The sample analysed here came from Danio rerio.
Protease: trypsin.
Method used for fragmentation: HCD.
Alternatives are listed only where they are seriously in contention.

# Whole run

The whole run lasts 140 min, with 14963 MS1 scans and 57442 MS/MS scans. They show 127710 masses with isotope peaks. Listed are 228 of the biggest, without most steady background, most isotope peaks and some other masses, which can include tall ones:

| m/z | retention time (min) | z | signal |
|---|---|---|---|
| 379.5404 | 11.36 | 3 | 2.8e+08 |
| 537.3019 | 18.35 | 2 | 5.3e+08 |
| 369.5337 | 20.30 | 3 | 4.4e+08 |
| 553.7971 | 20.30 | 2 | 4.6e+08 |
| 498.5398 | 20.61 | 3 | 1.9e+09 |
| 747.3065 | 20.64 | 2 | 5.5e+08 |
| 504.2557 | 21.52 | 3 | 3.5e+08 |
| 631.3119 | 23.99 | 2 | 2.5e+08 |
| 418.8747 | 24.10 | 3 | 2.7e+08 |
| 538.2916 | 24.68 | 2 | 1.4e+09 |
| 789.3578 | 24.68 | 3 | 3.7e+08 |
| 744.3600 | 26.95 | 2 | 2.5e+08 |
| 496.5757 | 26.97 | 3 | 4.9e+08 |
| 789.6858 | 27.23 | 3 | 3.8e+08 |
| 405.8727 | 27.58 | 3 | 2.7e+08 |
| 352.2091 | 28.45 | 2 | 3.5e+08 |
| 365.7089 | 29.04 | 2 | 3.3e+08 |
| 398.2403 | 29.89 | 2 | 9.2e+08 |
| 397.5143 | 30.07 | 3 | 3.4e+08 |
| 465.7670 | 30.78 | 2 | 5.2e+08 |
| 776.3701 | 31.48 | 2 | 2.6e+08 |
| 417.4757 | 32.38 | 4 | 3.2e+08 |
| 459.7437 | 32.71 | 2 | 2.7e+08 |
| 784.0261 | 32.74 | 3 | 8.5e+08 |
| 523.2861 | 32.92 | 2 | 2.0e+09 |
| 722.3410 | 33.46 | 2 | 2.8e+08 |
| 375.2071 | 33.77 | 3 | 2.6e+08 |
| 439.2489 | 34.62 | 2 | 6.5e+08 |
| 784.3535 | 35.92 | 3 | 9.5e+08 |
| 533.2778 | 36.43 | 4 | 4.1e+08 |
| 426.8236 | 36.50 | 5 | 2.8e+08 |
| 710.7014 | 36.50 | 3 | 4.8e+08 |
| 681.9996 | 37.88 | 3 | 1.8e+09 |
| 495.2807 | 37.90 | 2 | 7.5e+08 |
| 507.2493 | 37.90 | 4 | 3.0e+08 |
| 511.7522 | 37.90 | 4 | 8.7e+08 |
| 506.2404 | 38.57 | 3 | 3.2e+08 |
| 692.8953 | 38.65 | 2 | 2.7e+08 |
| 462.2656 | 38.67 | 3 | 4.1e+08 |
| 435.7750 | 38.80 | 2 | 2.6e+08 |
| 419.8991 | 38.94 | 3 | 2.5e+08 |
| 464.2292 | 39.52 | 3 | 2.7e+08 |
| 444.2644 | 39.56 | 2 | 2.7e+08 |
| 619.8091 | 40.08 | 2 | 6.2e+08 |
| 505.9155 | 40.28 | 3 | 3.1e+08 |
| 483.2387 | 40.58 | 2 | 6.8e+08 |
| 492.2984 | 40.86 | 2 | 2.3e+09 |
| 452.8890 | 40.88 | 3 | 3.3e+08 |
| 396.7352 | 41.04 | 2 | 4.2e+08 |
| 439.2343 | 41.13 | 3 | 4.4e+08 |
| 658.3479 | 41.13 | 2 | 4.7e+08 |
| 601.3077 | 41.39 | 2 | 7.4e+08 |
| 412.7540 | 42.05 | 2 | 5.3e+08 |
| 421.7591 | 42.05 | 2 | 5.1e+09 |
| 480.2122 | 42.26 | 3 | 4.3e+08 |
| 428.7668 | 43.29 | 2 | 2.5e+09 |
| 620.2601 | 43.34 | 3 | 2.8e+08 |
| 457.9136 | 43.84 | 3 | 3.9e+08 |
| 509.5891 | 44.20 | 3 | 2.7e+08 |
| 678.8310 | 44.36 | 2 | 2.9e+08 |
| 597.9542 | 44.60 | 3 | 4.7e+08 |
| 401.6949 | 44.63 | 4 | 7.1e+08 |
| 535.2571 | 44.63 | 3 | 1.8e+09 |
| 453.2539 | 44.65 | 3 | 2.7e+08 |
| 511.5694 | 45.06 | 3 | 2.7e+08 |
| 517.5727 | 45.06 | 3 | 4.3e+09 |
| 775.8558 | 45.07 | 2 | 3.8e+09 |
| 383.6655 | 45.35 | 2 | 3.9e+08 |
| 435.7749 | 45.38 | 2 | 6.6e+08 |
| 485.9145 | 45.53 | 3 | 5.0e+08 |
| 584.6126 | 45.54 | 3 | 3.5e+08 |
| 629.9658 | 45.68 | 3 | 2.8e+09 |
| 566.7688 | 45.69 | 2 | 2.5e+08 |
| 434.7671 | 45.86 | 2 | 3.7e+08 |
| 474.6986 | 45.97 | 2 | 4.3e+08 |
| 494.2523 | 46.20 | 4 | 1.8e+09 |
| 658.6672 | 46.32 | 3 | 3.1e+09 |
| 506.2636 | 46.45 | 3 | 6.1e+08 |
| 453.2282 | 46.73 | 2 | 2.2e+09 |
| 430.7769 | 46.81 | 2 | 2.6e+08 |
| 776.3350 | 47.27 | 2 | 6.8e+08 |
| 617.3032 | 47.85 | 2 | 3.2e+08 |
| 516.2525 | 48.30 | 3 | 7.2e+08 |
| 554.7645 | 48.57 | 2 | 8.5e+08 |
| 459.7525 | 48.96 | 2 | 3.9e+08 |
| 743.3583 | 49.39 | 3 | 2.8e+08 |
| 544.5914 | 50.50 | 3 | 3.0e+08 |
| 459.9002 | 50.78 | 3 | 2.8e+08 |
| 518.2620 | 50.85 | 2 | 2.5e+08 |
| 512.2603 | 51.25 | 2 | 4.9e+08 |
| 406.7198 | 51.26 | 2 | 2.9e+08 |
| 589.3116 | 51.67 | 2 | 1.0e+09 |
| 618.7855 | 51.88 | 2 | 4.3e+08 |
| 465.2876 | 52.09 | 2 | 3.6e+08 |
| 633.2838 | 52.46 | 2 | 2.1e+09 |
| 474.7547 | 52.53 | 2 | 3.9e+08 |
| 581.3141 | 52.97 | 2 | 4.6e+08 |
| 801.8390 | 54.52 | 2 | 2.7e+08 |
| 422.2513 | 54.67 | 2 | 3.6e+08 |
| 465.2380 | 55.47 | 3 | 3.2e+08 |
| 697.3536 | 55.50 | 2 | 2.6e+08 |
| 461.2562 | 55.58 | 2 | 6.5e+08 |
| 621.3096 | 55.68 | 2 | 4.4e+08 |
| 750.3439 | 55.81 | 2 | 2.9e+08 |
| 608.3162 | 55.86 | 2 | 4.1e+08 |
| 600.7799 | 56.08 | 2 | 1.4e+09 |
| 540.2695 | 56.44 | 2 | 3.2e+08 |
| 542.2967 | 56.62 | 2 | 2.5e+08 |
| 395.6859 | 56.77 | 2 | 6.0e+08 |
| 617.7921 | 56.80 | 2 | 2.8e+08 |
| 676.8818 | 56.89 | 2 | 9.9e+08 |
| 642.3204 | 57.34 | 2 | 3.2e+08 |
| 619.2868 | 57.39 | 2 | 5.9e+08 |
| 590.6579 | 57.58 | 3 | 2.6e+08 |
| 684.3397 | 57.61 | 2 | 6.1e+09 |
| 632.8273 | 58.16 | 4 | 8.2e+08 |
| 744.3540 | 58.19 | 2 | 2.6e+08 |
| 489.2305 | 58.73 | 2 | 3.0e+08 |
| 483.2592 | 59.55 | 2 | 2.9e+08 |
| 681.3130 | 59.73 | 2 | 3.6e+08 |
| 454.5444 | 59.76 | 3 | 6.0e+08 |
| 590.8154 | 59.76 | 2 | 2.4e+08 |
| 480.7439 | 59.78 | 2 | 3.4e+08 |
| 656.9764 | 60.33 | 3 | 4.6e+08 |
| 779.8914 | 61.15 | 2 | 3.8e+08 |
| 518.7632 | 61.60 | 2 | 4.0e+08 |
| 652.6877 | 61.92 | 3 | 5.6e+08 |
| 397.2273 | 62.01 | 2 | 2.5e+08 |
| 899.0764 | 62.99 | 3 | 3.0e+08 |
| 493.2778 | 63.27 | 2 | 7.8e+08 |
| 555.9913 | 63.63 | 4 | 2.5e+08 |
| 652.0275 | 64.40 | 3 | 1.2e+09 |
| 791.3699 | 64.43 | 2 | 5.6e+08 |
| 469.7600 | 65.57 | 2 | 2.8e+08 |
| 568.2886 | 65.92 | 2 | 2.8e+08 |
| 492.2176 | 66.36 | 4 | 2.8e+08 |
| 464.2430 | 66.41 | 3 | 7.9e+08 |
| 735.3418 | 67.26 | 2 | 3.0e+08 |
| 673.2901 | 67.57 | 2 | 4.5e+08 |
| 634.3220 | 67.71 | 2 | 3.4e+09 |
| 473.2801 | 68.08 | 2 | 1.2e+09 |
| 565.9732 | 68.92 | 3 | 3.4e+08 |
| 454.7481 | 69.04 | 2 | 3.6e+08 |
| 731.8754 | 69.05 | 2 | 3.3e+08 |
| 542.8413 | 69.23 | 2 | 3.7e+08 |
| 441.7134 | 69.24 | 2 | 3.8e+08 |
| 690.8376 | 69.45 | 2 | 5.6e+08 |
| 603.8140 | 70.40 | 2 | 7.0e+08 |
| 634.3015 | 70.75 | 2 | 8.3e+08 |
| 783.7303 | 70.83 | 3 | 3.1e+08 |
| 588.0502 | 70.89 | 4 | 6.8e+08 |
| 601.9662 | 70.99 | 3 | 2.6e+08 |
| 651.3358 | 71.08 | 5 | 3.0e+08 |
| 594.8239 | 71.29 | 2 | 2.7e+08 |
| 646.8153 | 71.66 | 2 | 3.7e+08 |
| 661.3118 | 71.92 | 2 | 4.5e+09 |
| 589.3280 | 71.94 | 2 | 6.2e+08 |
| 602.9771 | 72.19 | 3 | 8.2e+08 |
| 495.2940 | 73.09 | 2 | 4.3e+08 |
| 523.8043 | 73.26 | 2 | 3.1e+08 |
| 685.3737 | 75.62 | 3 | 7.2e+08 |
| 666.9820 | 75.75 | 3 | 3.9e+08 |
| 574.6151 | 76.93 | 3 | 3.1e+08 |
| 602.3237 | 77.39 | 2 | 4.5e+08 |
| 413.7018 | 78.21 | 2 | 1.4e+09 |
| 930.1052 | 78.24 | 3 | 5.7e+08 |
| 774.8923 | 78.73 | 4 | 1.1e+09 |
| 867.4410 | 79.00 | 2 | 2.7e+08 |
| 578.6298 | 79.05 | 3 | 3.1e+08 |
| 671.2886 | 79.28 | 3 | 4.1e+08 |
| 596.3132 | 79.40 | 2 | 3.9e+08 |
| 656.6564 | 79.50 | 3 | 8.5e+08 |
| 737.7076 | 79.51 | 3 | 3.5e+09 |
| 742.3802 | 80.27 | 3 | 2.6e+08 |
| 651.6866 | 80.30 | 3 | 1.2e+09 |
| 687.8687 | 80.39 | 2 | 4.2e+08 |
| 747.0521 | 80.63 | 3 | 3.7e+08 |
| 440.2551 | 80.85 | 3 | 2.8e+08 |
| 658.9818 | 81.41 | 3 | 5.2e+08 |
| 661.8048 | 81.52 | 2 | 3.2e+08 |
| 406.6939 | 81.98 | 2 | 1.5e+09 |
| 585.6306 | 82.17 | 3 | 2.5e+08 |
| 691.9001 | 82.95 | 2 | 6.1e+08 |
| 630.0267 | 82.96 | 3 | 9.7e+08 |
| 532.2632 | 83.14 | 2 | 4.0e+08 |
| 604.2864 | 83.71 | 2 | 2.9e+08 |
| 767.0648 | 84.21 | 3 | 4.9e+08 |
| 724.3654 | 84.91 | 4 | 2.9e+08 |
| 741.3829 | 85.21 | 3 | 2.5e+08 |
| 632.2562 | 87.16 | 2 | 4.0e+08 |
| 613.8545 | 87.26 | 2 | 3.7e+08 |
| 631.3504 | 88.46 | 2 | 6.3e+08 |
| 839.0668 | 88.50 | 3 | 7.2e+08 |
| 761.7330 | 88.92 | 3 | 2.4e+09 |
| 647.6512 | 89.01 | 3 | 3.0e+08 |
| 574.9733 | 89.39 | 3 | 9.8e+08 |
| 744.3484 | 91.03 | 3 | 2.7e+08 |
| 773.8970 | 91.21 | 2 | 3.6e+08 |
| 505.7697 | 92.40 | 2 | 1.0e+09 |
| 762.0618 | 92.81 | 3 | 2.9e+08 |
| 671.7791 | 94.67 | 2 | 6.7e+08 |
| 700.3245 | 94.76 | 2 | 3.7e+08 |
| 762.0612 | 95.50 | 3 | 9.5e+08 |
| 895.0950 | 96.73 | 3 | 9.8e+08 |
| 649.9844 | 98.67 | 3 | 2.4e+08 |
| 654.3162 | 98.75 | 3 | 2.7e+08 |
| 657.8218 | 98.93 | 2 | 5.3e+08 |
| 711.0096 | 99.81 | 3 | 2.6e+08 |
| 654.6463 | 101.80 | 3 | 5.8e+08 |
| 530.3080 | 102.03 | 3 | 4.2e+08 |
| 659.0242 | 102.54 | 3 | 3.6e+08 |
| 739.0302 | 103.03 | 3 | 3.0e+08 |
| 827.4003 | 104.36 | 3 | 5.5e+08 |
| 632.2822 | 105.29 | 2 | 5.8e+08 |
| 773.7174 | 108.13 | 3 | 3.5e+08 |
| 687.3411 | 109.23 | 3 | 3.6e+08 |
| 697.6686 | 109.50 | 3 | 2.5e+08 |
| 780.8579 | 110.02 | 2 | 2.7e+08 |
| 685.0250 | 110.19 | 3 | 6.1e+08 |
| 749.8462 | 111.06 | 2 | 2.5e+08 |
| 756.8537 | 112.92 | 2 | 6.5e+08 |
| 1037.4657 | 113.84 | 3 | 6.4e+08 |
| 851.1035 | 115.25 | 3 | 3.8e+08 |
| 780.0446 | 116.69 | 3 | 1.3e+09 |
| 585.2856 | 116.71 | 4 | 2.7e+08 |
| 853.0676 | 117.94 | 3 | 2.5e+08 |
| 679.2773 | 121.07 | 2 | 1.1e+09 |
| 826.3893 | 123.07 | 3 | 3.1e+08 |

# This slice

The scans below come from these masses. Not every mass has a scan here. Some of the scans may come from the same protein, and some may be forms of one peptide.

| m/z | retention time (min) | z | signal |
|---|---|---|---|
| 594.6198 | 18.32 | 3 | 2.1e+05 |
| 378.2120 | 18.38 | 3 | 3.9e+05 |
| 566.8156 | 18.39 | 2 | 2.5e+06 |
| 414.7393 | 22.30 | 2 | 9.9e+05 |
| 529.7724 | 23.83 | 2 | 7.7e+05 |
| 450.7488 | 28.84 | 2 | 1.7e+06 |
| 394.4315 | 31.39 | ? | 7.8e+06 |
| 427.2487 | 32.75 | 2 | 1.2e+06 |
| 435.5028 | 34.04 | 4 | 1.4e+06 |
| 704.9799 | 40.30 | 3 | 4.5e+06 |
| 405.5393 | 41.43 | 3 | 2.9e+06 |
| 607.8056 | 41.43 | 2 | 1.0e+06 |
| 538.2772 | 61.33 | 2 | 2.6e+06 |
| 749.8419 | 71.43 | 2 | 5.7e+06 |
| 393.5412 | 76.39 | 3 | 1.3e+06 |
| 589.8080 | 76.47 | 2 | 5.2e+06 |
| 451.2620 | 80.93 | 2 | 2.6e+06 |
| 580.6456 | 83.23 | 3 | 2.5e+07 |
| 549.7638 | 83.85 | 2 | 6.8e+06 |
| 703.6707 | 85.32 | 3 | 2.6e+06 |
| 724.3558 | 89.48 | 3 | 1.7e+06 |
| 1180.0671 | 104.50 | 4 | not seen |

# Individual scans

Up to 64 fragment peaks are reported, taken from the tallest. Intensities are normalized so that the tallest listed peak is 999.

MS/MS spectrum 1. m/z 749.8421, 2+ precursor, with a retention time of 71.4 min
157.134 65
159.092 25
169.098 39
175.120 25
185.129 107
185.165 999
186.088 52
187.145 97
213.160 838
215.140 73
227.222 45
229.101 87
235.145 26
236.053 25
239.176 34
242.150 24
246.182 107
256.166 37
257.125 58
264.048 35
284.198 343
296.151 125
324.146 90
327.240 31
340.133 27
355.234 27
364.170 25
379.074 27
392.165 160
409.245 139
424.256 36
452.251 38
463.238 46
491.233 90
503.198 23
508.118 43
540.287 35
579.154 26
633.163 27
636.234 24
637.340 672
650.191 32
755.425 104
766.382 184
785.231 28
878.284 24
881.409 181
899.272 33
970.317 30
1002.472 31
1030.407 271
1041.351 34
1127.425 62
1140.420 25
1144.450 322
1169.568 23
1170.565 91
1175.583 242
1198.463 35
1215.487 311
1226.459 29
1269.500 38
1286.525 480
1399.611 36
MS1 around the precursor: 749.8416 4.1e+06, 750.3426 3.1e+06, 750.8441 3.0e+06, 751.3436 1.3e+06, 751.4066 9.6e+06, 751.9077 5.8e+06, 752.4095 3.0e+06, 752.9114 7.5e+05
Assignments: 246.182 -> y2 +VK | 409.245 -> y3 +Y | 540.287 -> y4 +M | 637.340 -> y5 +P | 766.382 -> y6 +E | 881.409 -> y7 +D | 1030.407 -> y8 +C[+45.9877] | 1144.450 -> y9 +N | 1215.487 -> y10 +A | 1286.525 -> y11 +A | 1399.611 -> y12 +L | 213.160 -> b2 +VL | 284.198 -> b3 +A | 355.234 -> b4 +A | 1127.425 -> y9-17 | 1198.463 -> y10-17 | 1269.500 -> y11-17 | 452.251 -> b5-17 | 185.165 -> a2 | 327.240 -> a4 | 157.134 -> int. LA-28 | 185.129 -> int. LA | 186.088 -> int. AN | 229.101 -> int. PM | 236.053 -> int. NC[+45.9877]-28 | 256.166 -> int. LAA | 257.125 -> int. AAN | 264.048 -> int. NC[+45.9877] | 379.074 -> int. NC[+45.9877]D | 392.165 -> int. PMY | 491.233 -> int. PMYV | 508.118 -> int. NC[+45.9877]DE
Sequences that fit: {"VLAANC[+45.9877]DEPMYVK": "probable"}
Protein: 40S ribosomal protein S12 (rps12, Q6PC90)

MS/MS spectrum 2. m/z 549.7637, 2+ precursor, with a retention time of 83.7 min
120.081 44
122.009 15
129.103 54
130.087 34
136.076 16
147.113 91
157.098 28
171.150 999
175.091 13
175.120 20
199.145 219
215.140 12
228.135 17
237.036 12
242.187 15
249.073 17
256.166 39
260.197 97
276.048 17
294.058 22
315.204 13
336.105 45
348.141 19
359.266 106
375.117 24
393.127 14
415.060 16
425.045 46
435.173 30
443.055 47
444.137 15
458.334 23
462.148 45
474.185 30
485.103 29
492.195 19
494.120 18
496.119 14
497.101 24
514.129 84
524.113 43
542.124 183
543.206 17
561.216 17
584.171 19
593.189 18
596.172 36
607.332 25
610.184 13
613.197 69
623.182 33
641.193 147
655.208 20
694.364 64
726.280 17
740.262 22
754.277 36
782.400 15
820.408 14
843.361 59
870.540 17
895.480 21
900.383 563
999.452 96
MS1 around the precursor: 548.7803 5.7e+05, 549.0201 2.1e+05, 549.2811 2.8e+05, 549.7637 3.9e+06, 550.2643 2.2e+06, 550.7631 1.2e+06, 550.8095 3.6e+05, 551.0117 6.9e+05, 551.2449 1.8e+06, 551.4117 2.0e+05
Assignments: 147.113 -> y1 +K | 260.197 -> y2 +I | 359.266 -> y3 +V | 458.334 -> y4 +V | 607.332 -> y5 +C[+45.9877] | 694.364 -> y6 +S | 843.361 -> y7 +C[+45.9877] | 900.383 -> y8 +G | 999.452 -> y9 +V | 199.145 -> b2 +VV | 256.166 -> b3 +G | 492.195 -> b5 +C[+45.9877]S | 641.193 -> b6 +C[+45.9877] | 740.262 -> b7 +V | 129.103 -> y1-18 | 130.087 -> y1-17 | 242.187 -> y2-18 | 474.185 -> b5-18 | 623.182 -> b6-18 | 171.150 -> a2 | 613.197 -> a6 | 157.098 -> int. VG | 237.036 -> int. C[+45.9877]S | 249.073 -> int. C[+45.9877]V | 276.048 -> int. GC[+45.9877]S-18 | 294.058 -> int. GC[+45.9877]S | 336.105 -> int. SC[+45.9877]V | 348.141 -> int. C[+45.9877]VV | 393.127 -> int. VGC[+45.9877]S | 435.173 -> int. SC[+45.9877]VV | 443.055 -> int. GC[+45.9877]SC[+45.9877] | 485.103 -> int. C[+45.9877]SC[+45.9877]V
Sequences that fit: {"VVGC[+45.9877]SC[+45.9877]VVIK": "probable"}
Protein: 40S ribosomal protein S12 (rps12, Q6PC90)

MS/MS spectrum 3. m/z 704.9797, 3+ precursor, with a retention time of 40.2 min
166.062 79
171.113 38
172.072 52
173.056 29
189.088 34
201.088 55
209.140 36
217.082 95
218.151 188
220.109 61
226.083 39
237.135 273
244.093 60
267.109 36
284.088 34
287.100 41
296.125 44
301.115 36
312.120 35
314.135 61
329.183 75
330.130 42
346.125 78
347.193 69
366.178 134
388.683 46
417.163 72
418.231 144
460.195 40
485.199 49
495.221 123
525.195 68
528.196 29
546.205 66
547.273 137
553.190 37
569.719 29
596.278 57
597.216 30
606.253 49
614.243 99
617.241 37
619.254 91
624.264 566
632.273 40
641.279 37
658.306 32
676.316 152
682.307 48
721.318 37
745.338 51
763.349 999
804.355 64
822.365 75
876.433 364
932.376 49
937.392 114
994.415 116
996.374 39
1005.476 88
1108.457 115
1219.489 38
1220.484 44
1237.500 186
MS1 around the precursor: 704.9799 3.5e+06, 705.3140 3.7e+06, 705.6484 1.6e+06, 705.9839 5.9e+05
Assignments: 218.151 -> y2 +AK | 347.193 -> y3 +E | 418.231 -> y4 +A | 547.273 -> y5 +E | 676.316 -> y6 +E | 763.349 -> y7 +S | 876.433 -> y8 +I | 1005.476 -> y9 +E | 745.338 -> y14^2 | 237.135 -> b2 +VH | 366.178 -> b3 +E | 495.221 -> b4 +E | 624.264 -> b5 +E | 721.318 -> b6 +P | 822.365 -> b7 +T | 937.392 -> b8 +D | 994.415 -> b9 +G | 1108.457 -> b10 +N | 1237.500 -> b11 +E | 619.254 -> b11^2 | 329.183 -> y3-18 | 658.306 -> y6-18 | 606.253 -> b5-18 | 804.355 -> b7-18 | 460.195 -> b8-18^2 | 1219.489 -> b11-18 | 1220.484 -> b11-17 | 209.140 -> a2 | 172.072 -> int. GN | 173.056 -> int. DG | 189.088 -> int. TD-28 | 201.088 -> int. EA | 217.082 -> int. TD | 226.083 -> int. NE-18 | 244.093 -> int. NE | 267.109 -> int. HE | 287.100 -> int. DGN | 296.125 -> int. PTD-18 | 301.115 -> int. GNE | 312.120 -> int. EEA-18 | 314.135 -> int. PTD | 330.130 -> int. EEA | 346.125 -> int. SEE | 417.163 -> int. SEEA | 485.199 -> int. PTDGN | 525.195 -> int. HEEE | 614.243 -> int. PTDGNE
Sequences that fit: {"VHEEEPTDGNEISEEAEAK": "secure"}
Protein: Uncharacterized protein LOC327541 (fi16e01, F1Q9S3)

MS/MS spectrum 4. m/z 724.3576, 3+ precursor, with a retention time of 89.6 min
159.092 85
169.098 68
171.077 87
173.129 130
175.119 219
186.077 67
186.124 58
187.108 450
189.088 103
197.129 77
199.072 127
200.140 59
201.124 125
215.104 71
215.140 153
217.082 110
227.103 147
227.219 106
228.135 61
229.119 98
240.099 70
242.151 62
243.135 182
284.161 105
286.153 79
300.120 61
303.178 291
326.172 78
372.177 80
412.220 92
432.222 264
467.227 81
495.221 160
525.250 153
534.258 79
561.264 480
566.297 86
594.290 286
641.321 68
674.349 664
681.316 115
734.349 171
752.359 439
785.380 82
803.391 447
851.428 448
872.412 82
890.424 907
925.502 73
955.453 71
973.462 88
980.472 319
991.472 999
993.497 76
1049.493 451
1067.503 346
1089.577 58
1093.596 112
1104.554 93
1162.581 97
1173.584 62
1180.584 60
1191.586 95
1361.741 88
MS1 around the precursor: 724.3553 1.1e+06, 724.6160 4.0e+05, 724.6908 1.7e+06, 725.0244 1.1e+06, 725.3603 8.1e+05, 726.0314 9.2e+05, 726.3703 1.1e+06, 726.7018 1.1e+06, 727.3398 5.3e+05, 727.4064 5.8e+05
Assignments: 175.119 -> y1 +R | 303.178 -> y2 +Q | 432.222 -> y3 +E | 561.264 -> y4 +E | 674.349 -> y5 +L | 803.391 -> y6 +E | 890.424 -> y7 +S | 991.472 -> y8 +T | 1104.554 -> y9 +L | 1191.586 -> y10 +S | 229.119 -> b2 +LD | 495.221 -> b4 +EH | 594.290 -> b5 +V | 681.316 -> b6 +S | 752.359 -> b7 +A | 851.428 -> b8 +V | 980.472 -> b9 +E | 1067.503 -> b10 +S | 534.258 -> b10^2 | 1180.584 -> b11 +L | 641.321 -> b12^2 +T | 286.153 -> y2-17 | 785.380 -> y6-18 | 872.412 -> y7-18 | 973.462 -> y8-18 | 1173.584 -> y10-18 | 734.349 -> b7-18 | 1049.493 -> b10-18 | 525.250 -> b10-18^2 | 1162.581 -> b11-18 | 201.124 -> a2 | 467.227 -> a4 | 566.297 -> a5 | 169.098 -> int. VS-18 | 171.077 -> int. TS-18 | 187.108 -> int. VS | 189.088 -> int. TS | 197.129 -> int. LT-18 | 199.072 -> int. ES-18 | 215.140 -> int. LT | 217.082 -> int. ES | 243.135 -> int. EL | 372.177 -> int. ELE
Sequences that fit: {"LDEHVSAVESLTSELEEQR": "secure"}
Protein: Uncharacterized protein LOC327541 (fi16e01, F1Q9S3)

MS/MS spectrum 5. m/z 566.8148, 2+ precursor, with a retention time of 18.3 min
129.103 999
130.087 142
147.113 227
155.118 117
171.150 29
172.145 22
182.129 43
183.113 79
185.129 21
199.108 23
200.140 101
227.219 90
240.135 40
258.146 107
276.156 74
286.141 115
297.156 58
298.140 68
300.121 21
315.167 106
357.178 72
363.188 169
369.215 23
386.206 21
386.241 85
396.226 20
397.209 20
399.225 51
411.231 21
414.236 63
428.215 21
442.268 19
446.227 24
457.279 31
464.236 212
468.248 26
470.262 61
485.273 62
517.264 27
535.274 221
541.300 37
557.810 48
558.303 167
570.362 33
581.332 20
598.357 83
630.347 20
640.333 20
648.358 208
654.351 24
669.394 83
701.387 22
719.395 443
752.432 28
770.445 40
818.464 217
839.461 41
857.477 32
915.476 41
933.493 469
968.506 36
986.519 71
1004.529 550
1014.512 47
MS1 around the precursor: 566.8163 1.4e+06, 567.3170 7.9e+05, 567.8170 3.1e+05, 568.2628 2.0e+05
Assignments: 147.113 -> y1 +K | 276.156 -> y2 +E | 363.188 -> y3 +S | 464.236 -> y4 +T | 535.274 -> y5 +A | 648.358 -> y6 +L | 719.395 -> y7 +A | 818.464 -> y8 +V | 933.493 -> y9 +D | 1004.529 -> y10 +A | 200.140 -> b2 +KA | 315.167 -> b3 +D | 414.236 -> b4 +V | 485.273 -> b5 +A | 598.357 -> b6 +L | 669.394 -> b7 +A | 770.445 -> b8 +T | 857.477 -> b9 +S | 986.519 -> b10 +E | 129.103 -> y1-18 | 130.087 -> y1-17 | 258.146 -> y2-18 | 446.227 -> y4-18 | 517.264 -> y5-18 | 630.347 -> y6-18 | 701.387 -> y7-18 | 915.476 -> y9-18 | 182.129 -> b2-18 | 183.113 -> b2-17 | 297.156 -> b3-18 | 298.140 -> b3-17 | 396.226 -> b4-18 | 397.209 -> b4-17 | 468.248 -> b5-17 | 581.332 -> b6-17 | 752.432 -> b8-18 | 839.461 -> b9-18 | 968.506 -> b10-18 | 172.145 -> a2 | 386.241 -> a4 | 457.279 -> a5 | 570.362 -> a6 | 557.810 -> precursor-18^2 | 558.303 -> precursor-17^2 | 185.129 -> int. AL | 286.141 -> int. ADV | 357.178 -> int. ADVA | 399.225 -> int. DVAL
Sequences that fit: {"KADVALATSEK": "secure"}
Protein: Uncharacterized protein LOC327541 (fi16e01, F1Q9S3)

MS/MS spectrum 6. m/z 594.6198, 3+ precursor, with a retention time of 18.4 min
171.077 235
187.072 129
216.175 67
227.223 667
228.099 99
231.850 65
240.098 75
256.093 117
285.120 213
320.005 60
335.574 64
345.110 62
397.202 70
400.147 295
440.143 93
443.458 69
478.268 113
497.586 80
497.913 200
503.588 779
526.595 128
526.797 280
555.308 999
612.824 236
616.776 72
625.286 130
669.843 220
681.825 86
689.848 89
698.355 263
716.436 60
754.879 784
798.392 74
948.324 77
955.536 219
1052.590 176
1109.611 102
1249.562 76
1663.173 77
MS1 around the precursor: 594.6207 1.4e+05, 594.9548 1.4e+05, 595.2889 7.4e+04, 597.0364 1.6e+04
Assignments: 955.536 -> y10 | 478.268 -> y10^2 | 1052.590 -> y11 +P | 526.797 -> y11^2 | 1109.611 -> y12 +G | 555.308 -> y12^2 | 612.824 -> y13^2 +D | 669.843 -> y14^2 +N | 698.355 -> y15^2 +G | 754.879 -> y16^2 +P[Oxidation] | 503.588 -> y16^3 | 798.392 -> y17^2 +S | 187.072 -> b2 +EG | 689.848 -> y15-17^2 | 256.093 -> b3-18 | 171.077 -> int. P[Oxidation]G | 285.120 -> int. P[Oxidation]GN | 400.147 -> int. P[Oxidation]GND
Sequences that fit: {"EGSP[Oxidation]GNDGPP[Oxidation]GRP[Oxidation]GAAGIK": "uncertain"}
Protein: Collagen alpha-2(I) chain isoform X1 (col1a2, Q6IQX2), if the peptide is right

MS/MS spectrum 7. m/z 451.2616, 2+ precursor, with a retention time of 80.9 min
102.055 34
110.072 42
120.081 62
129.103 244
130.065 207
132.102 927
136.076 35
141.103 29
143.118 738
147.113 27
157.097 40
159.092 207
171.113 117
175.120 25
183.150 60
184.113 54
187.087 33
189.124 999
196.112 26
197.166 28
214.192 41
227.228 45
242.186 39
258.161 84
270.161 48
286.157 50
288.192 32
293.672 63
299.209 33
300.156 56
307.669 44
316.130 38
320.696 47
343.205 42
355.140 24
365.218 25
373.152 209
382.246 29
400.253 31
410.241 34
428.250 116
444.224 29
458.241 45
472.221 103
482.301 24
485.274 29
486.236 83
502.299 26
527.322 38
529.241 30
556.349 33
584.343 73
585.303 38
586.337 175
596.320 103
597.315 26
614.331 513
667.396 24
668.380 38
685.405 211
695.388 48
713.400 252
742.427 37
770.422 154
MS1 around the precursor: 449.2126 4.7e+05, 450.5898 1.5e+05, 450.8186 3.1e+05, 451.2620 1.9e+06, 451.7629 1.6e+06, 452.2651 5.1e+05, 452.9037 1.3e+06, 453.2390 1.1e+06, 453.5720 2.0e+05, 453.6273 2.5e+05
Assignments: 132.102 -> y1 +L | 189.124 -> y2 +G | 288.192 -> y3 +V | 242.186 -> b2 +KL | 299.209 -> b3 +G | 428.250 -> b4 +E | 614.331 -> b5 +W | 307.669 -> b5^2 | 713.400 -> b6 +V | 770.422 -> b7 +G | 171.113 -> y2-18 | 585.303 -> y5-18 | 410.241 -> b4-18 | 596.320 -> b5-18 | 695.388 -> b6-18 | 214.192 -> a2 | 400.253 -> a4 | 586.337 -> a5 | 685.405 -> a6 | 742.427 -> a7 | 129.103 -> int. VG-28 | 157.097 -> int. VG | 258.161 -> int. WV-28 | 286.157 -> int. WV | 300.156 -> int. LGE | 316.130 -> int. EW | 355.140 -> int. GEW-18 | 373.152 -> int. GEW | 472.221 -> int. GEWV | 486.236 -> int. LGEW | 102.055 -> imm(E) | 159.092 -> imm(W)
Sequences that fit: {"KLGEWVGL": "secure"}
Protein: 40S ribosomal protein S12 (rps12, Q6PC90)

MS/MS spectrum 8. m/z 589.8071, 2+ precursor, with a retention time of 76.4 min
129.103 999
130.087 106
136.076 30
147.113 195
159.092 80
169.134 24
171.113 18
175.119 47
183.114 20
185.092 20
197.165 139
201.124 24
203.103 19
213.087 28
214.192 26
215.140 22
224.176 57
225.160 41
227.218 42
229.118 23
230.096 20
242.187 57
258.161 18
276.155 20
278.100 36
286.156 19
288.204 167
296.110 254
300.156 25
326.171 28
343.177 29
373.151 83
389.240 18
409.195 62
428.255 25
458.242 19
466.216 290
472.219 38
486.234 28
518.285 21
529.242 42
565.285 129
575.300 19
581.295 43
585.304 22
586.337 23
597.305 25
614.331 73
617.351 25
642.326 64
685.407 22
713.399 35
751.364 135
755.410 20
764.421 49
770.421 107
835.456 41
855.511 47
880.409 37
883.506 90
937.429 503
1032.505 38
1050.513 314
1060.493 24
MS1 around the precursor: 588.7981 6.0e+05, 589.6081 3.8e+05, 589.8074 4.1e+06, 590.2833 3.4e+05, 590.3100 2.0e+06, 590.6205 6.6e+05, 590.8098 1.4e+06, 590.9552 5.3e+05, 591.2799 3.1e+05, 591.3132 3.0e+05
Compared with scan 7, this peptide measures about 277.09 Da heavier. The peaks in common include that scan's b2, b4, b5, b6 and b7. Shifted by that mass: that scan's y1 to 409.195 (y3 here), y2 to 466.216 (y4 here), y3 to 565.285 (y5 here).
Assignments: 147.113 -> y1 +K | 296.110 -> y2 +C[+45.9877] | 409.195 -> y3 +L | 466.216 -> y4 +G | 565.285 -> y5 +V | 751.364 -> y6 +W | 880.409 -> y7 +E | 937.429 -> y8 +G | 1050.513 -> y9 +L | 242.187 -> b2 +KL | 428.255 -> b4 +GE | 614.331 -> b5 +W | 713.399 -> b6 +V | 770.421 -> b7 +G | 883.506 -> b8 +L | 1032.505 -> b9 +C[+45.9877] | 129.103 -> y1-18 | 130.087 -> y1-17 | 278.100 -> y2-18 | 224.176 -> b2-18 | 225.160 -> b2-17 | 597.305 -> b5-17 | 214.192 -> a2 | 586.337 -> a5 | 685.407 -> a6 | 855.511 -> a8 | 581.295 -> precursor-17^2 | 171.113 -> int. LG | 258.161 -> int. WV-28 | 286.156 -> int. WV | 300.156 -> int. LGE | 343.177 -> int. WVG | 373.151 -> int. GEW | 472.219 -> int. GEWV | 486.234 -> int. LGEW | 159.092 -> imm(W)
Sequences that fit: {"KLGEWVGLC[+45.9877]K": "probable"}
Protein: 40S ribosomal protein S12 (rps12, Q6PC90)

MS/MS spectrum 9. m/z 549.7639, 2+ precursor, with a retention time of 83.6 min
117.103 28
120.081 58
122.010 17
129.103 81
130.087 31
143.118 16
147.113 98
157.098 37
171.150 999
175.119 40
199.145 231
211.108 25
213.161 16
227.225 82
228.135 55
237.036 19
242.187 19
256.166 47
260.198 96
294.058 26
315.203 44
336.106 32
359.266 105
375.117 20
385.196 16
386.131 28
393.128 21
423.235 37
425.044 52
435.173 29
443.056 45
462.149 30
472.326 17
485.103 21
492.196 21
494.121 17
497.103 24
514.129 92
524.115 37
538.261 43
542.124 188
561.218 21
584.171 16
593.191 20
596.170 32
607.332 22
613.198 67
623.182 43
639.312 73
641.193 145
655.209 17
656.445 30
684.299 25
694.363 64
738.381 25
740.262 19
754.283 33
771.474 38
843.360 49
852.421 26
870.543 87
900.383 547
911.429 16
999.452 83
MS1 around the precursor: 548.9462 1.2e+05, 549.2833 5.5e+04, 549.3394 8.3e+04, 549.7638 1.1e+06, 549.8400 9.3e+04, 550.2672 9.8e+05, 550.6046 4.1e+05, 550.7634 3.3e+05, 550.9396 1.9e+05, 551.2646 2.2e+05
Same precursor as scan 2 and at about the same time. The peaks in common include scan 2's y1, y2, y3, y5, y6, y7, y8 and y9.
Assignments: 147.113 -> y1 +K | 260.198 -> y2 +I | 359.266 -> y3 +V | 607.332 -> y5 +C[+45.9877]V | 694.363 -> y6 +S | 843.360 -> y7 +C[+45.9877] | 900.383 -> y8 +G | 999.452 -> y9 +V | 199.145 -> b2 +VV | 256.166 -> b3 +G | 492.196 -> b5 +C[+45.9877]S | 641.193 -> b6 +C[+45.9877] | 740.262 -> b7 +V | 129.103 -> y1-18 | 130.087 -> y1-17 | 242.187 -> y2-18 | 623.182 -> b6-18 | 171.150 -> a2 | 613.198 -> a6 | 157.098 -> int. VG | 213.161 -> int. VI | 237.036 -> int. C[+45.9877]S | 294.058 -> int. GC[+45.9877]S | 336.106 -> int. SC[+45.9877]V | 393.128 -> int. VGC[+45.9877]S | 435.173 -> int. SC[+45.9877]VV | 443.056 -> int. GC[+45.9877]SC[+45.9877] | 485.103 -> int. C[+45.9877]SC[+45.9877]V
Sequences that fit: {"VVGC[+45.9877]SC[+45.9877]VVIK": "probable"}
Protein: 40S ribosomal protein S12 (rps12, Q6PC90)
Another precursor seems to contribute: VQVDAILALR (2+), giving 175.119 -> y1 | 228.135 -> b2 | 472.326 -> y4 | 656.445 -> y6 | 771.474 -> y7 | 870.543 -> y8

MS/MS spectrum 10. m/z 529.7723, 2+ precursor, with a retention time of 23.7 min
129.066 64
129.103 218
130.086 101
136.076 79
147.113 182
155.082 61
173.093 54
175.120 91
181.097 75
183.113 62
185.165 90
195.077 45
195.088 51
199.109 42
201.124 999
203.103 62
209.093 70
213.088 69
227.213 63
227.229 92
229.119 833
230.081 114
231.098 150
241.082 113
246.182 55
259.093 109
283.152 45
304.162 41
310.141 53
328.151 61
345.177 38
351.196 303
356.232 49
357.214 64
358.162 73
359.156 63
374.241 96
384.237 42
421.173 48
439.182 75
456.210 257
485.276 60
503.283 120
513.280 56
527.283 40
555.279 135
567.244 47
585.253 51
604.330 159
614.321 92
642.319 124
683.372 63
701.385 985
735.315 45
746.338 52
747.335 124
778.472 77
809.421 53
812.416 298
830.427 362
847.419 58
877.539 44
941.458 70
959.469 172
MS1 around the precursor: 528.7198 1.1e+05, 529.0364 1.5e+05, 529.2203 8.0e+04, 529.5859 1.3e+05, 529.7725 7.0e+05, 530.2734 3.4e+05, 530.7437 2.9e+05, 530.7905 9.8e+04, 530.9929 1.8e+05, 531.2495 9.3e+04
Assignments: 147.113 -> y1 +K | 246.182 -> y2 +V | 374.241 -> y3 +Q | 503.283 -> y4 +E | 604.330 -> y5 +T | 701.385 -> y6 +P | 351.196 -> y6^2 | 830.427 -> y7 +E | 959.469 -> y8 +E | 229.119 -> b2 +VE | 358.162 -> b3 +E | 129.103 -> y1-18 | 130.086 -> y1-17 | 356.232 -> y3-18 | 357.214 -> y3-17 | 485.276 -> y4-18 | 683.372 -> y6-18 | 812.416 -> y7-18 | 941.458 -> y8-18 | 201.124 -> a2 | 181.097 -> int. PT-18 | 199.109 -> int. PT | 203.103 -> int. TE-28 | 213.088 -> int. TE-18 | 231.098 -> int. TE | 241.082 -> int. EE-18 | 259.093 -> int. EE | 310.141 -> int. EPT-18 | 328.151 -> int. EPT | 359.156 -> int. TEQ | 456.210 -> int. PTEQ | 555.279 -> int. PTEQV
Sequences that fit: {"VEEPTEQVK": "secure"}
Protein: Uncharacterized protein LOC327541 (fi16e01, F1Q9S3)

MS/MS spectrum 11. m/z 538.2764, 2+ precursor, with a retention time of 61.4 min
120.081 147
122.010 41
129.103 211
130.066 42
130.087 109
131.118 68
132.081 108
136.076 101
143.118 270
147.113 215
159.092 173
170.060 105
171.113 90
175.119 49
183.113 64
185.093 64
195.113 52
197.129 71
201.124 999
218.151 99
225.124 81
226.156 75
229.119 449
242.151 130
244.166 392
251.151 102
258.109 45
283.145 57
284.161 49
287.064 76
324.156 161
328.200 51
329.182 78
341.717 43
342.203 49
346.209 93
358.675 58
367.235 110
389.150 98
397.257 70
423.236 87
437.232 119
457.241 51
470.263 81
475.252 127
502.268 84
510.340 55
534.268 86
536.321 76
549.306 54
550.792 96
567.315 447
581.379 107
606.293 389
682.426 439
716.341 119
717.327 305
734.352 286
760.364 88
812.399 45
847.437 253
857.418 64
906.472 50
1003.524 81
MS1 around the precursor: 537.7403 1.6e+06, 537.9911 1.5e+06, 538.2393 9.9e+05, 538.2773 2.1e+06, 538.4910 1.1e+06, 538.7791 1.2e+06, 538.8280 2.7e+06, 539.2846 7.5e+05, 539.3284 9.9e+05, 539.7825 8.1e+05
Assignments: 147.113 -> y1 +K | 218.151 -> y2 +A | 346.209 -> y3 +Q | 475.252 -> y4 +E | 606.293 -> y5 +M | 734.352 -> y6 +Q | 847.437 -> y7 +L | 229.119 -> b2 +DL | 342.203 -> b3 +L | 470.263 -> b4 +Q | 129.103 -> y1-18 | 130.087 -> y1-17 | 328.200 -> y3-18 | 329.182 -> y3-17 | 457.241 -> y4-18 | 716.341 -> y6-18 | 717.327 -> y6-17 | 358.675 -> y6-18^2 | 201.124 -> a2 | 242.151 -> int. LQ | 258.109 -> int. EQ | 389.150 -> int. QME
Sequences that fit: {"DLLQMEQAK": "secure"}
Protein: Uncharacterized protein LOC327541 (fi16e01, F1Q9S3)

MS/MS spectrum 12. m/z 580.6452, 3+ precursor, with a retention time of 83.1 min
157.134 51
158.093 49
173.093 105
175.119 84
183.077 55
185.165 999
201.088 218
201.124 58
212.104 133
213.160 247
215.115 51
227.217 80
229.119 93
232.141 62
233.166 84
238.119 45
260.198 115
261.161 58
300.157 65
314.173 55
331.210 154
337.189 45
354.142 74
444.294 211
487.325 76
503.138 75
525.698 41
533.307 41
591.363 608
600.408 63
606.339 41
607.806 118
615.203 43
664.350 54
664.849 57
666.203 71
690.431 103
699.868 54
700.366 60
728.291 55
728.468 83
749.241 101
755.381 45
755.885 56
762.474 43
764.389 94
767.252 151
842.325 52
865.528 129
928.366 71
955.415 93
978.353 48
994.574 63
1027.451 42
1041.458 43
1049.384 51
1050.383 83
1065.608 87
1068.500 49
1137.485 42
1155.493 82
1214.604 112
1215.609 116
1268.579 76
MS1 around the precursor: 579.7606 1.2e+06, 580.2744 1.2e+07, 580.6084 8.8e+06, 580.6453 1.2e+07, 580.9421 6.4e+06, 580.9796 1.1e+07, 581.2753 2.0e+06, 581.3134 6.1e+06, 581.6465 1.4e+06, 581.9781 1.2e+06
Assignments: 260.198 -> y2 +IK | 487.325 -> y4 +NL | 600.408 -> y5 +I | 728.468 -> y6 +Q | 865.528 -> y7 +H | 994.574 -> y8 +E | 1065.608 -> y9 +A | 533.307 -> y9^2 | 1214.604 -> y10 +C[+45.9877] | 607.806 -> y10^2 | 664.350 -> y11^2 +L | 699.868 -> y12^2 +A | 764.389 -> y13^2 +E | 213.160 -> b2 +LV | 755.381 -> y13-18^2 | 185.165 -> a2 | 300.157 -> int. VEA | 314.173 -> int. EAL | 664.849 -> y11^2 isotope | 700.366 -> y12^2 isotope | 755.885 -> y13-18^2 isotope | 1215.609 -> y10 isotope
Sequences that fit: {"LVEALC[+45.9877]AEHQINLIK": "probable"}
Protein: 40S ribosomal protein S12 (rps12, Q6PC90)

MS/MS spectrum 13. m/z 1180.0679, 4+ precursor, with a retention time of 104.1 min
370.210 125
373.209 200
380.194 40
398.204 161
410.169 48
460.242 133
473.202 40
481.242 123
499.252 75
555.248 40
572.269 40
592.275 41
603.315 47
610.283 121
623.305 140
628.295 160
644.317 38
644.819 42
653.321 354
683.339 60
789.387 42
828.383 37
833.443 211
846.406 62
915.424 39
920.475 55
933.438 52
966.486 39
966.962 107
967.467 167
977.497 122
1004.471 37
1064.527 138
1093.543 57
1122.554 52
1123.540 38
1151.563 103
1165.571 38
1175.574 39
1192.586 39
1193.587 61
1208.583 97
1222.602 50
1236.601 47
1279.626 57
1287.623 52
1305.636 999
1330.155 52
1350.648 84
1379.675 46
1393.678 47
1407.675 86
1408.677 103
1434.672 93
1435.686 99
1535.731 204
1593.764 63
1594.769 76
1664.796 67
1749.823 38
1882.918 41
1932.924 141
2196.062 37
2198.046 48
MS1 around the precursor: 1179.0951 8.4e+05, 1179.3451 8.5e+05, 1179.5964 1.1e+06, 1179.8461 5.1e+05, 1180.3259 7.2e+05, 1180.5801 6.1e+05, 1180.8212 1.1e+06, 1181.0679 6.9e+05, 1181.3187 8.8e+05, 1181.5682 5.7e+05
Assignments: none
Sequences that fit: unknown

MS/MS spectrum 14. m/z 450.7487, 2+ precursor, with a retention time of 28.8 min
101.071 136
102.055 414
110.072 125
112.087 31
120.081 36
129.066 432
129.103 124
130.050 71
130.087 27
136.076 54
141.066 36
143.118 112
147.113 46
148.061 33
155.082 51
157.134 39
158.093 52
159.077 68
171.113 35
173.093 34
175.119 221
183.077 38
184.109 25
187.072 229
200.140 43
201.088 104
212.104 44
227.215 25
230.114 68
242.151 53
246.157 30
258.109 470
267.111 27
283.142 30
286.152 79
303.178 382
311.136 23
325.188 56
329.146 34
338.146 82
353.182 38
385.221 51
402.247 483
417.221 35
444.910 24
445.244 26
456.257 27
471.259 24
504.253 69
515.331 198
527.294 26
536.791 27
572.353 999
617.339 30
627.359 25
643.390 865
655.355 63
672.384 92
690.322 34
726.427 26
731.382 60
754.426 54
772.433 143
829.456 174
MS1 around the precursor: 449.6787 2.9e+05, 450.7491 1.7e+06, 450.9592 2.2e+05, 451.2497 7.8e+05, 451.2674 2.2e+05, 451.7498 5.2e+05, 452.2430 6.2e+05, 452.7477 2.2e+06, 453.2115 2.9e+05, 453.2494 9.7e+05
Assignments: 175.119 -> y1 +R | 246.157 -> y2 +A | 303.178 -> y3 +G | 402.247 -> y4 +V | 515.331 -> y5 +L | 572.353 -> y6 +G | 643.390 -> y7 +A | 772.433 -> y8 +E | 829.456 -> y9 +G | 129.066 -> b2 +AG | 258.109 -> b3 +E | 329.146 -> b4 +A | 158.093 -> y1-17 | 286.152 -> y3-17 | 385.221 -> y4-17 | 754.426 -> y8-18 | 311.136 -> b4-18 | 101.071 -> a2 | 230.114 -> a3 | 143.118 -> int. GL-28 | 159.077 -> int. GE-28 | 171.113 -> int. GL | 173.093 -> int. EA-28 | 183.077 -> int. EA-18 | 187.072 -> int. GE | 201.088 -> int. EA | 242.151 -> int. AGL | 102.055 -> imm(E) | 112.087 -> imm(R-17)
Sequences that fit: {"AGEAGLVGAR": "secure"}
Protein: Collagen alpha-2(I) chain isoform X1 (col1a2, Q6IQX2)

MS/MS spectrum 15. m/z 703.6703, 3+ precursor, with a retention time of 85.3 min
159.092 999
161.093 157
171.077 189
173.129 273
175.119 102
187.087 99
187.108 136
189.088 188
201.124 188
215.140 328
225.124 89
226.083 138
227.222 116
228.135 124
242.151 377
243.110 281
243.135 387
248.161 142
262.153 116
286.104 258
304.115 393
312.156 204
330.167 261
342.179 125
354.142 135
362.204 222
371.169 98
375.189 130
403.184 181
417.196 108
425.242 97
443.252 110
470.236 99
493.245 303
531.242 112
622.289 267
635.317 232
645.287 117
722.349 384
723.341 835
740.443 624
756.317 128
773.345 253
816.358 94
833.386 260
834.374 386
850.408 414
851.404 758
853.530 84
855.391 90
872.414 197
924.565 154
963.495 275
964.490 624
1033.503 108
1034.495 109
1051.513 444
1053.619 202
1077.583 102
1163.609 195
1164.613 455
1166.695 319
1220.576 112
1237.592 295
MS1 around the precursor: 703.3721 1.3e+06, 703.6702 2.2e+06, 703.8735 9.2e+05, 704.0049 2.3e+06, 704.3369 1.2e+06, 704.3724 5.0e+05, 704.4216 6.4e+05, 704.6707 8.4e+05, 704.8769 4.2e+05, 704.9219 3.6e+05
Assignments: 248.161 -> y2 +TK | 362.204 -> y3 +N | 493.245 -> y4 +M | 622.289 -> y5 +E | 723.341 -> y6 +T | 851.404 -> y7 +Q | 1051.513 -> y9 +SL | 1237.592 -> y10 +W | 189.088 -> b2 +ST | 304.115 -> b3 +D | 403.184 -> b4 +V | 531.242 -> b5 +Q | 645.287 -> b6 +N | 773.345 -> b7 +Q | 872.414 -> b8 +V | 833.386 -> y7-18 | 834.374 -> y7-17 | 417.196 -> y7-18^2 | 1033.503 -> y9-18 | 1034.495 -> y9-17 | 1220.576 -> y10-17 | 171.077 -> b2-18 | 286.104 -> b3-18 | 756.317 -> b7-17 | 855.391 -> b8-17 | 161.093 -> a2 | 375.189 -> a4 | 173.129 -> int. SL-28 | 201.124 -> int. SL | 228.135 -> int. VQ | 242.151 -> int. LQ | 243.110 -> int. QN | 342.179 -> int. VQN | 371.169 -> int. QNQ | 470.236 -> int. VQNQ | 159.092 -> imm(W)
Sequences that fit: {"STDVQNQVWSLQTEMNTK": "secure"}
Protein: Uncharacterized protein LOC327541 (fi16e01, F1Q9S3)

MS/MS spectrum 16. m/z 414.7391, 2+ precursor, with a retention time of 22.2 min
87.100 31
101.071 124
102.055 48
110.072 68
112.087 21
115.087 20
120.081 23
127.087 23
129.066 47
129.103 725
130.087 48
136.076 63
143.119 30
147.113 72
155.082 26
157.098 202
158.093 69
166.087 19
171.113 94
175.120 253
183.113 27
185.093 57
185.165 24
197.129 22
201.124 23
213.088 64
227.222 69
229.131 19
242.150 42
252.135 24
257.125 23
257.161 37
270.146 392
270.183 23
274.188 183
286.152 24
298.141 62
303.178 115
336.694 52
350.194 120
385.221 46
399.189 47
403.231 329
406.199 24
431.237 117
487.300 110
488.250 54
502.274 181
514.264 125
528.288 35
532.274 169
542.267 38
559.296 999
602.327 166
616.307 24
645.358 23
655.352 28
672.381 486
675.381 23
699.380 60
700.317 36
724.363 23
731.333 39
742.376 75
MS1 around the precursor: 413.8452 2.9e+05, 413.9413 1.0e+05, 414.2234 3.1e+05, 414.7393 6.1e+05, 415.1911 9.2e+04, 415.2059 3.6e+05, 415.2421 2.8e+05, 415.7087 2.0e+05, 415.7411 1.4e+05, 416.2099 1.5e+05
Assignments: 175.120 -> y1 +R | 303.178 -> y3 +GA | 431.237 -> y4 +Q | 502.274 -> y5 +A | 559.296 -> y6 +G | 672.381 -> y7 +L | 336.694 -> y7^2 | 157.098 -> b2 +GV | 270.183 -> b3 +L | 158.093 -> y1-17 | 229.131 -> y2-17 | 286.152 -> y3-17 | 542.267 -> y6-17 | 655.352 -> y7-17 | 129.103 -> a2 | 129.066 -> int. GA | 143.119 -> int. LG-28 | 171.113 -> int. LG | 242.150 -> int. LGA | 257.125 -> int. GAQ | 101.071 -> imm(Q) | 112.087 -> imm(R-17)
Sequences that fit: {"GVLGAQGAR": "secure"}
Protein: Collagen alpha-2(I) chain isoform X1 (col1a2, Q6IQX2)

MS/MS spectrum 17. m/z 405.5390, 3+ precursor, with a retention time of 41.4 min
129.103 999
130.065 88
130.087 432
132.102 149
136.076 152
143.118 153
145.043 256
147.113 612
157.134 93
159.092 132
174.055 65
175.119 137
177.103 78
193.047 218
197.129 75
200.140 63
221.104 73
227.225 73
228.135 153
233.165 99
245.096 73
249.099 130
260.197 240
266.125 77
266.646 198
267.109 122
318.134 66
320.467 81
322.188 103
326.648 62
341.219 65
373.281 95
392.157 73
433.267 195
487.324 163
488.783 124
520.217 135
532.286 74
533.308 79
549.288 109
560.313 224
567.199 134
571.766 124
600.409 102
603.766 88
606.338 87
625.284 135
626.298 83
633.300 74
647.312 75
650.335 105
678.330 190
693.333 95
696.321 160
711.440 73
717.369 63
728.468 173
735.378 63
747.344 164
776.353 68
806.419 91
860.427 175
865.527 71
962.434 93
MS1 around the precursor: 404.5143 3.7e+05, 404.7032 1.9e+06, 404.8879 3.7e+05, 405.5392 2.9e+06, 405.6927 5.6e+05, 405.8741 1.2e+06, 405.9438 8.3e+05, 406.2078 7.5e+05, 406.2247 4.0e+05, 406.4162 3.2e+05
Against scan 12, this peptide measures about 525.32 Da lighter. Recurring here: that scan's y2, y4, y5, y6, y7 and y9^2.
Assignments: 147.113 -> y1 +K | 260.197 -> y2 +I | 373.281 -> y3 +L | 487.324 -> y4 +N | 600.409 -> y5 +I | 728.468 -> y6 +Q | 865.527 -> y7 +H | 433.267 -> y7^2 | 533.308 -> y9^2 +AE | 129.103 -> y1-18 | 130.087 -> y1-17 | 711.440 -> y6-17 | 488.783 -> y8-18^2 | 193.047 -> a2 | 341.219 -> int. INL
Sequences that fit: {"C[+45.9877]AEHQINLIK": "probable"}
Protein: 40S ribosomal protein S12 (rps12, Q6PC90)

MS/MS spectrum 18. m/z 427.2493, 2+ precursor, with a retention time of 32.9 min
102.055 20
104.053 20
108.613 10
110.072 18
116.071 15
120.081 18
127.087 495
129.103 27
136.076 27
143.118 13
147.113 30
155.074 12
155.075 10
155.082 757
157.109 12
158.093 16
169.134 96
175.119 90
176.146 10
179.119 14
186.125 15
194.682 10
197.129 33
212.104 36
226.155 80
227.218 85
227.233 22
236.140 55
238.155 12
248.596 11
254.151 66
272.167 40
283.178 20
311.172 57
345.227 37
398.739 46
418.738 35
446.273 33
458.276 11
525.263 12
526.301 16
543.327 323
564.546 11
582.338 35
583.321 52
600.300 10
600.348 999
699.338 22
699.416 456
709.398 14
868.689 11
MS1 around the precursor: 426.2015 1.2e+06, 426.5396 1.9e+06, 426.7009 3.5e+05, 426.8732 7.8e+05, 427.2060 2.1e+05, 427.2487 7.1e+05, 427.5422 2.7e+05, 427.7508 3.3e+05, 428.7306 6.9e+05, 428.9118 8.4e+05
Assignments: 175.119 -> y1 +R | 345.227 -> y3 +GL | 446.273 -> y4 +T | 543.327 -> y5 +P | 272.167 -> y5^2 | 600.348 -> y6 +G | 699.416 -> y7 +V | 398.739 -> y8^2 +P | 155.082 -> b2 +GP | 254.151 -> b3 +V | 311.172 -> b4 +G | 157.109 -> y1-18 | 158.093 -> y1-17 | 526.301 -> y5-17 | 582.338 -> y6-18 | 583.321 -> y6-17 | 236.140 -> b3-18 | 127.087 -> a2 | 226.155 -> a3 | 283.178 -> a4 | 418.738 -> precursor-17^2 | 169.134 -> int. PV-28 | 197.129 -> int. PV
Sequences that fit: {"GPVGPTGLR": "secure"}
Protein: Collagen alpha-2(I) chain isoform X1 (col1a2, Q6IQX2)

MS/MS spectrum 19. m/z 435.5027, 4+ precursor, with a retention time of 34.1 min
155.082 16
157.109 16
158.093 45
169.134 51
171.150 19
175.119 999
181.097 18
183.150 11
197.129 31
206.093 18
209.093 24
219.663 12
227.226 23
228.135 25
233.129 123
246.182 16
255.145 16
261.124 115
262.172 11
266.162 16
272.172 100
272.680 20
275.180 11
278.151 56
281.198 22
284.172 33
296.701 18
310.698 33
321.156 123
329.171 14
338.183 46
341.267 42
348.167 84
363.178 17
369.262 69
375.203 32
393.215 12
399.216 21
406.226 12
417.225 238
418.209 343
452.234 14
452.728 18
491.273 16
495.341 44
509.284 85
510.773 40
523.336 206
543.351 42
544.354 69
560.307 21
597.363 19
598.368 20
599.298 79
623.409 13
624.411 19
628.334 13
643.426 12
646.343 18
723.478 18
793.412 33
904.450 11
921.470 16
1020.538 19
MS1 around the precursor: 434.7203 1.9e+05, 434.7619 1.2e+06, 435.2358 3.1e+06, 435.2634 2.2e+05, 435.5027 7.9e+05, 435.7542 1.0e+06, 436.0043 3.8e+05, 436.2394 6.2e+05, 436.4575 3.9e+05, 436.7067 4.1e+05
Assignments: none
Sequences that fit: no peptide assigned

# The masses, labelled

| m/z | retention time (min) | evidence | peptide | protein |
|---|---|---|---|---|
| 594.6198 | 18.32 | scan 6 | EGSP[Oxidation]GNDGPP[Oxidation]GRP[Oxidation]GAAGIK (only a guess) | col1a2, if the peptide is right |
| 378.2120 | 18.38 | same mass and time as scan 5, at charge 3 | KADVALATSEK | fi16e01 |
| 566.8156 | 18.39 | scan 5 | KADVALATSEK | fi16e01 |
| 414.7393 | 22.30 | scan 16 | GVLGAQGAR | col1a2 |
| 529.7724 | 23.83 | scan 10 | VEEPTEQVK | fi16e01 |
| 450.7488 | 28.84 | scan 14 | AGEAGLVGAR | col1a2 |
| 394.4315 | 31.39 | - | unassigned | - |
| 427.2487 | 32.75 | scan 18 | GPVGPTGLR | col1a2 |
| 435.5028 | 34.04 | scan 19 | unassigned | - |
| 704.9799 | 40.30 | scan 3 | VHEEEPTDGNEISEEAEAK | fi16e01 |
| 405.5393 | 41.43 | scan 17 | C[+45.9877]AEHQINLIK | rps12 |
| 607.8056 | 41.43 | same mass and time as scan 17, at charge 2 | C[+45.9877]AEHQINLIK | rps12 |
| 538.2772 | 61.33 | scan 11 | DLLQMEQAK | fi16e01 |
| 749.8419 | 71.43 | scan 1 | VLAANC[+45.9877]DEPMYVK | rps12 |
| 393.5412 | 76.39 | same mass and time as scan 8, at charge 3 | KLGEWVGLC[+45.9877]K | rps12 |
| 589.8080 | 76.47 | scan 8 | KLGEWVGLC[+45.9877]K | rps12 |
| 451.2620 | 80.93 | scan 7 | KLGEWVGL | rps12 |
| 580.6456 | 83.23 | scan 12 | LVEALC[+45.9877]AEHQINLIK | rps12 |
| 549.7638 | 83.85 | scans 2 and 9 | VVGC[+45.9877]SC[+45.9877]VVIK | rps12 |
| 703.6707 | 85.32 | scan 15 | STDVQNQVWSLQTEMNTK | fi16e01 |
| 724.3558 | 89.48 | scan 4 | LDEHVSAVESLTSELEEQR | fi16e01 |
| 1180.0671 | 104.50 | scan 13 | unassigned | - |

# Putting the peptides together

- Scans 1, 2, 7, 8, 9, 12 and 17: 6 peptides of 40S ribosomal protein S12 (rps12, Q6PC90). These scans cover residues 51-78, 84-93 and 103-112 of its 132 residues.
- Scans 3, 4, 5, 10, 11 and 15: 6 peptides of Uncharacterized protein LOC327541 (fi16e01, F1Q9S3). These scans cover residues 112-122, 125-142, 202-220, 249-257 and 360-387 of its 612 residues.
- Scans 14, 16 and 18: 3 peptides of Collagen alpha-2(I) chain isoform X1 (col1a2, Q6IQX2). These scans cover residues 147-155, 431-440 and 501-509 of its 1352 residues. Scan 6 may belong here too.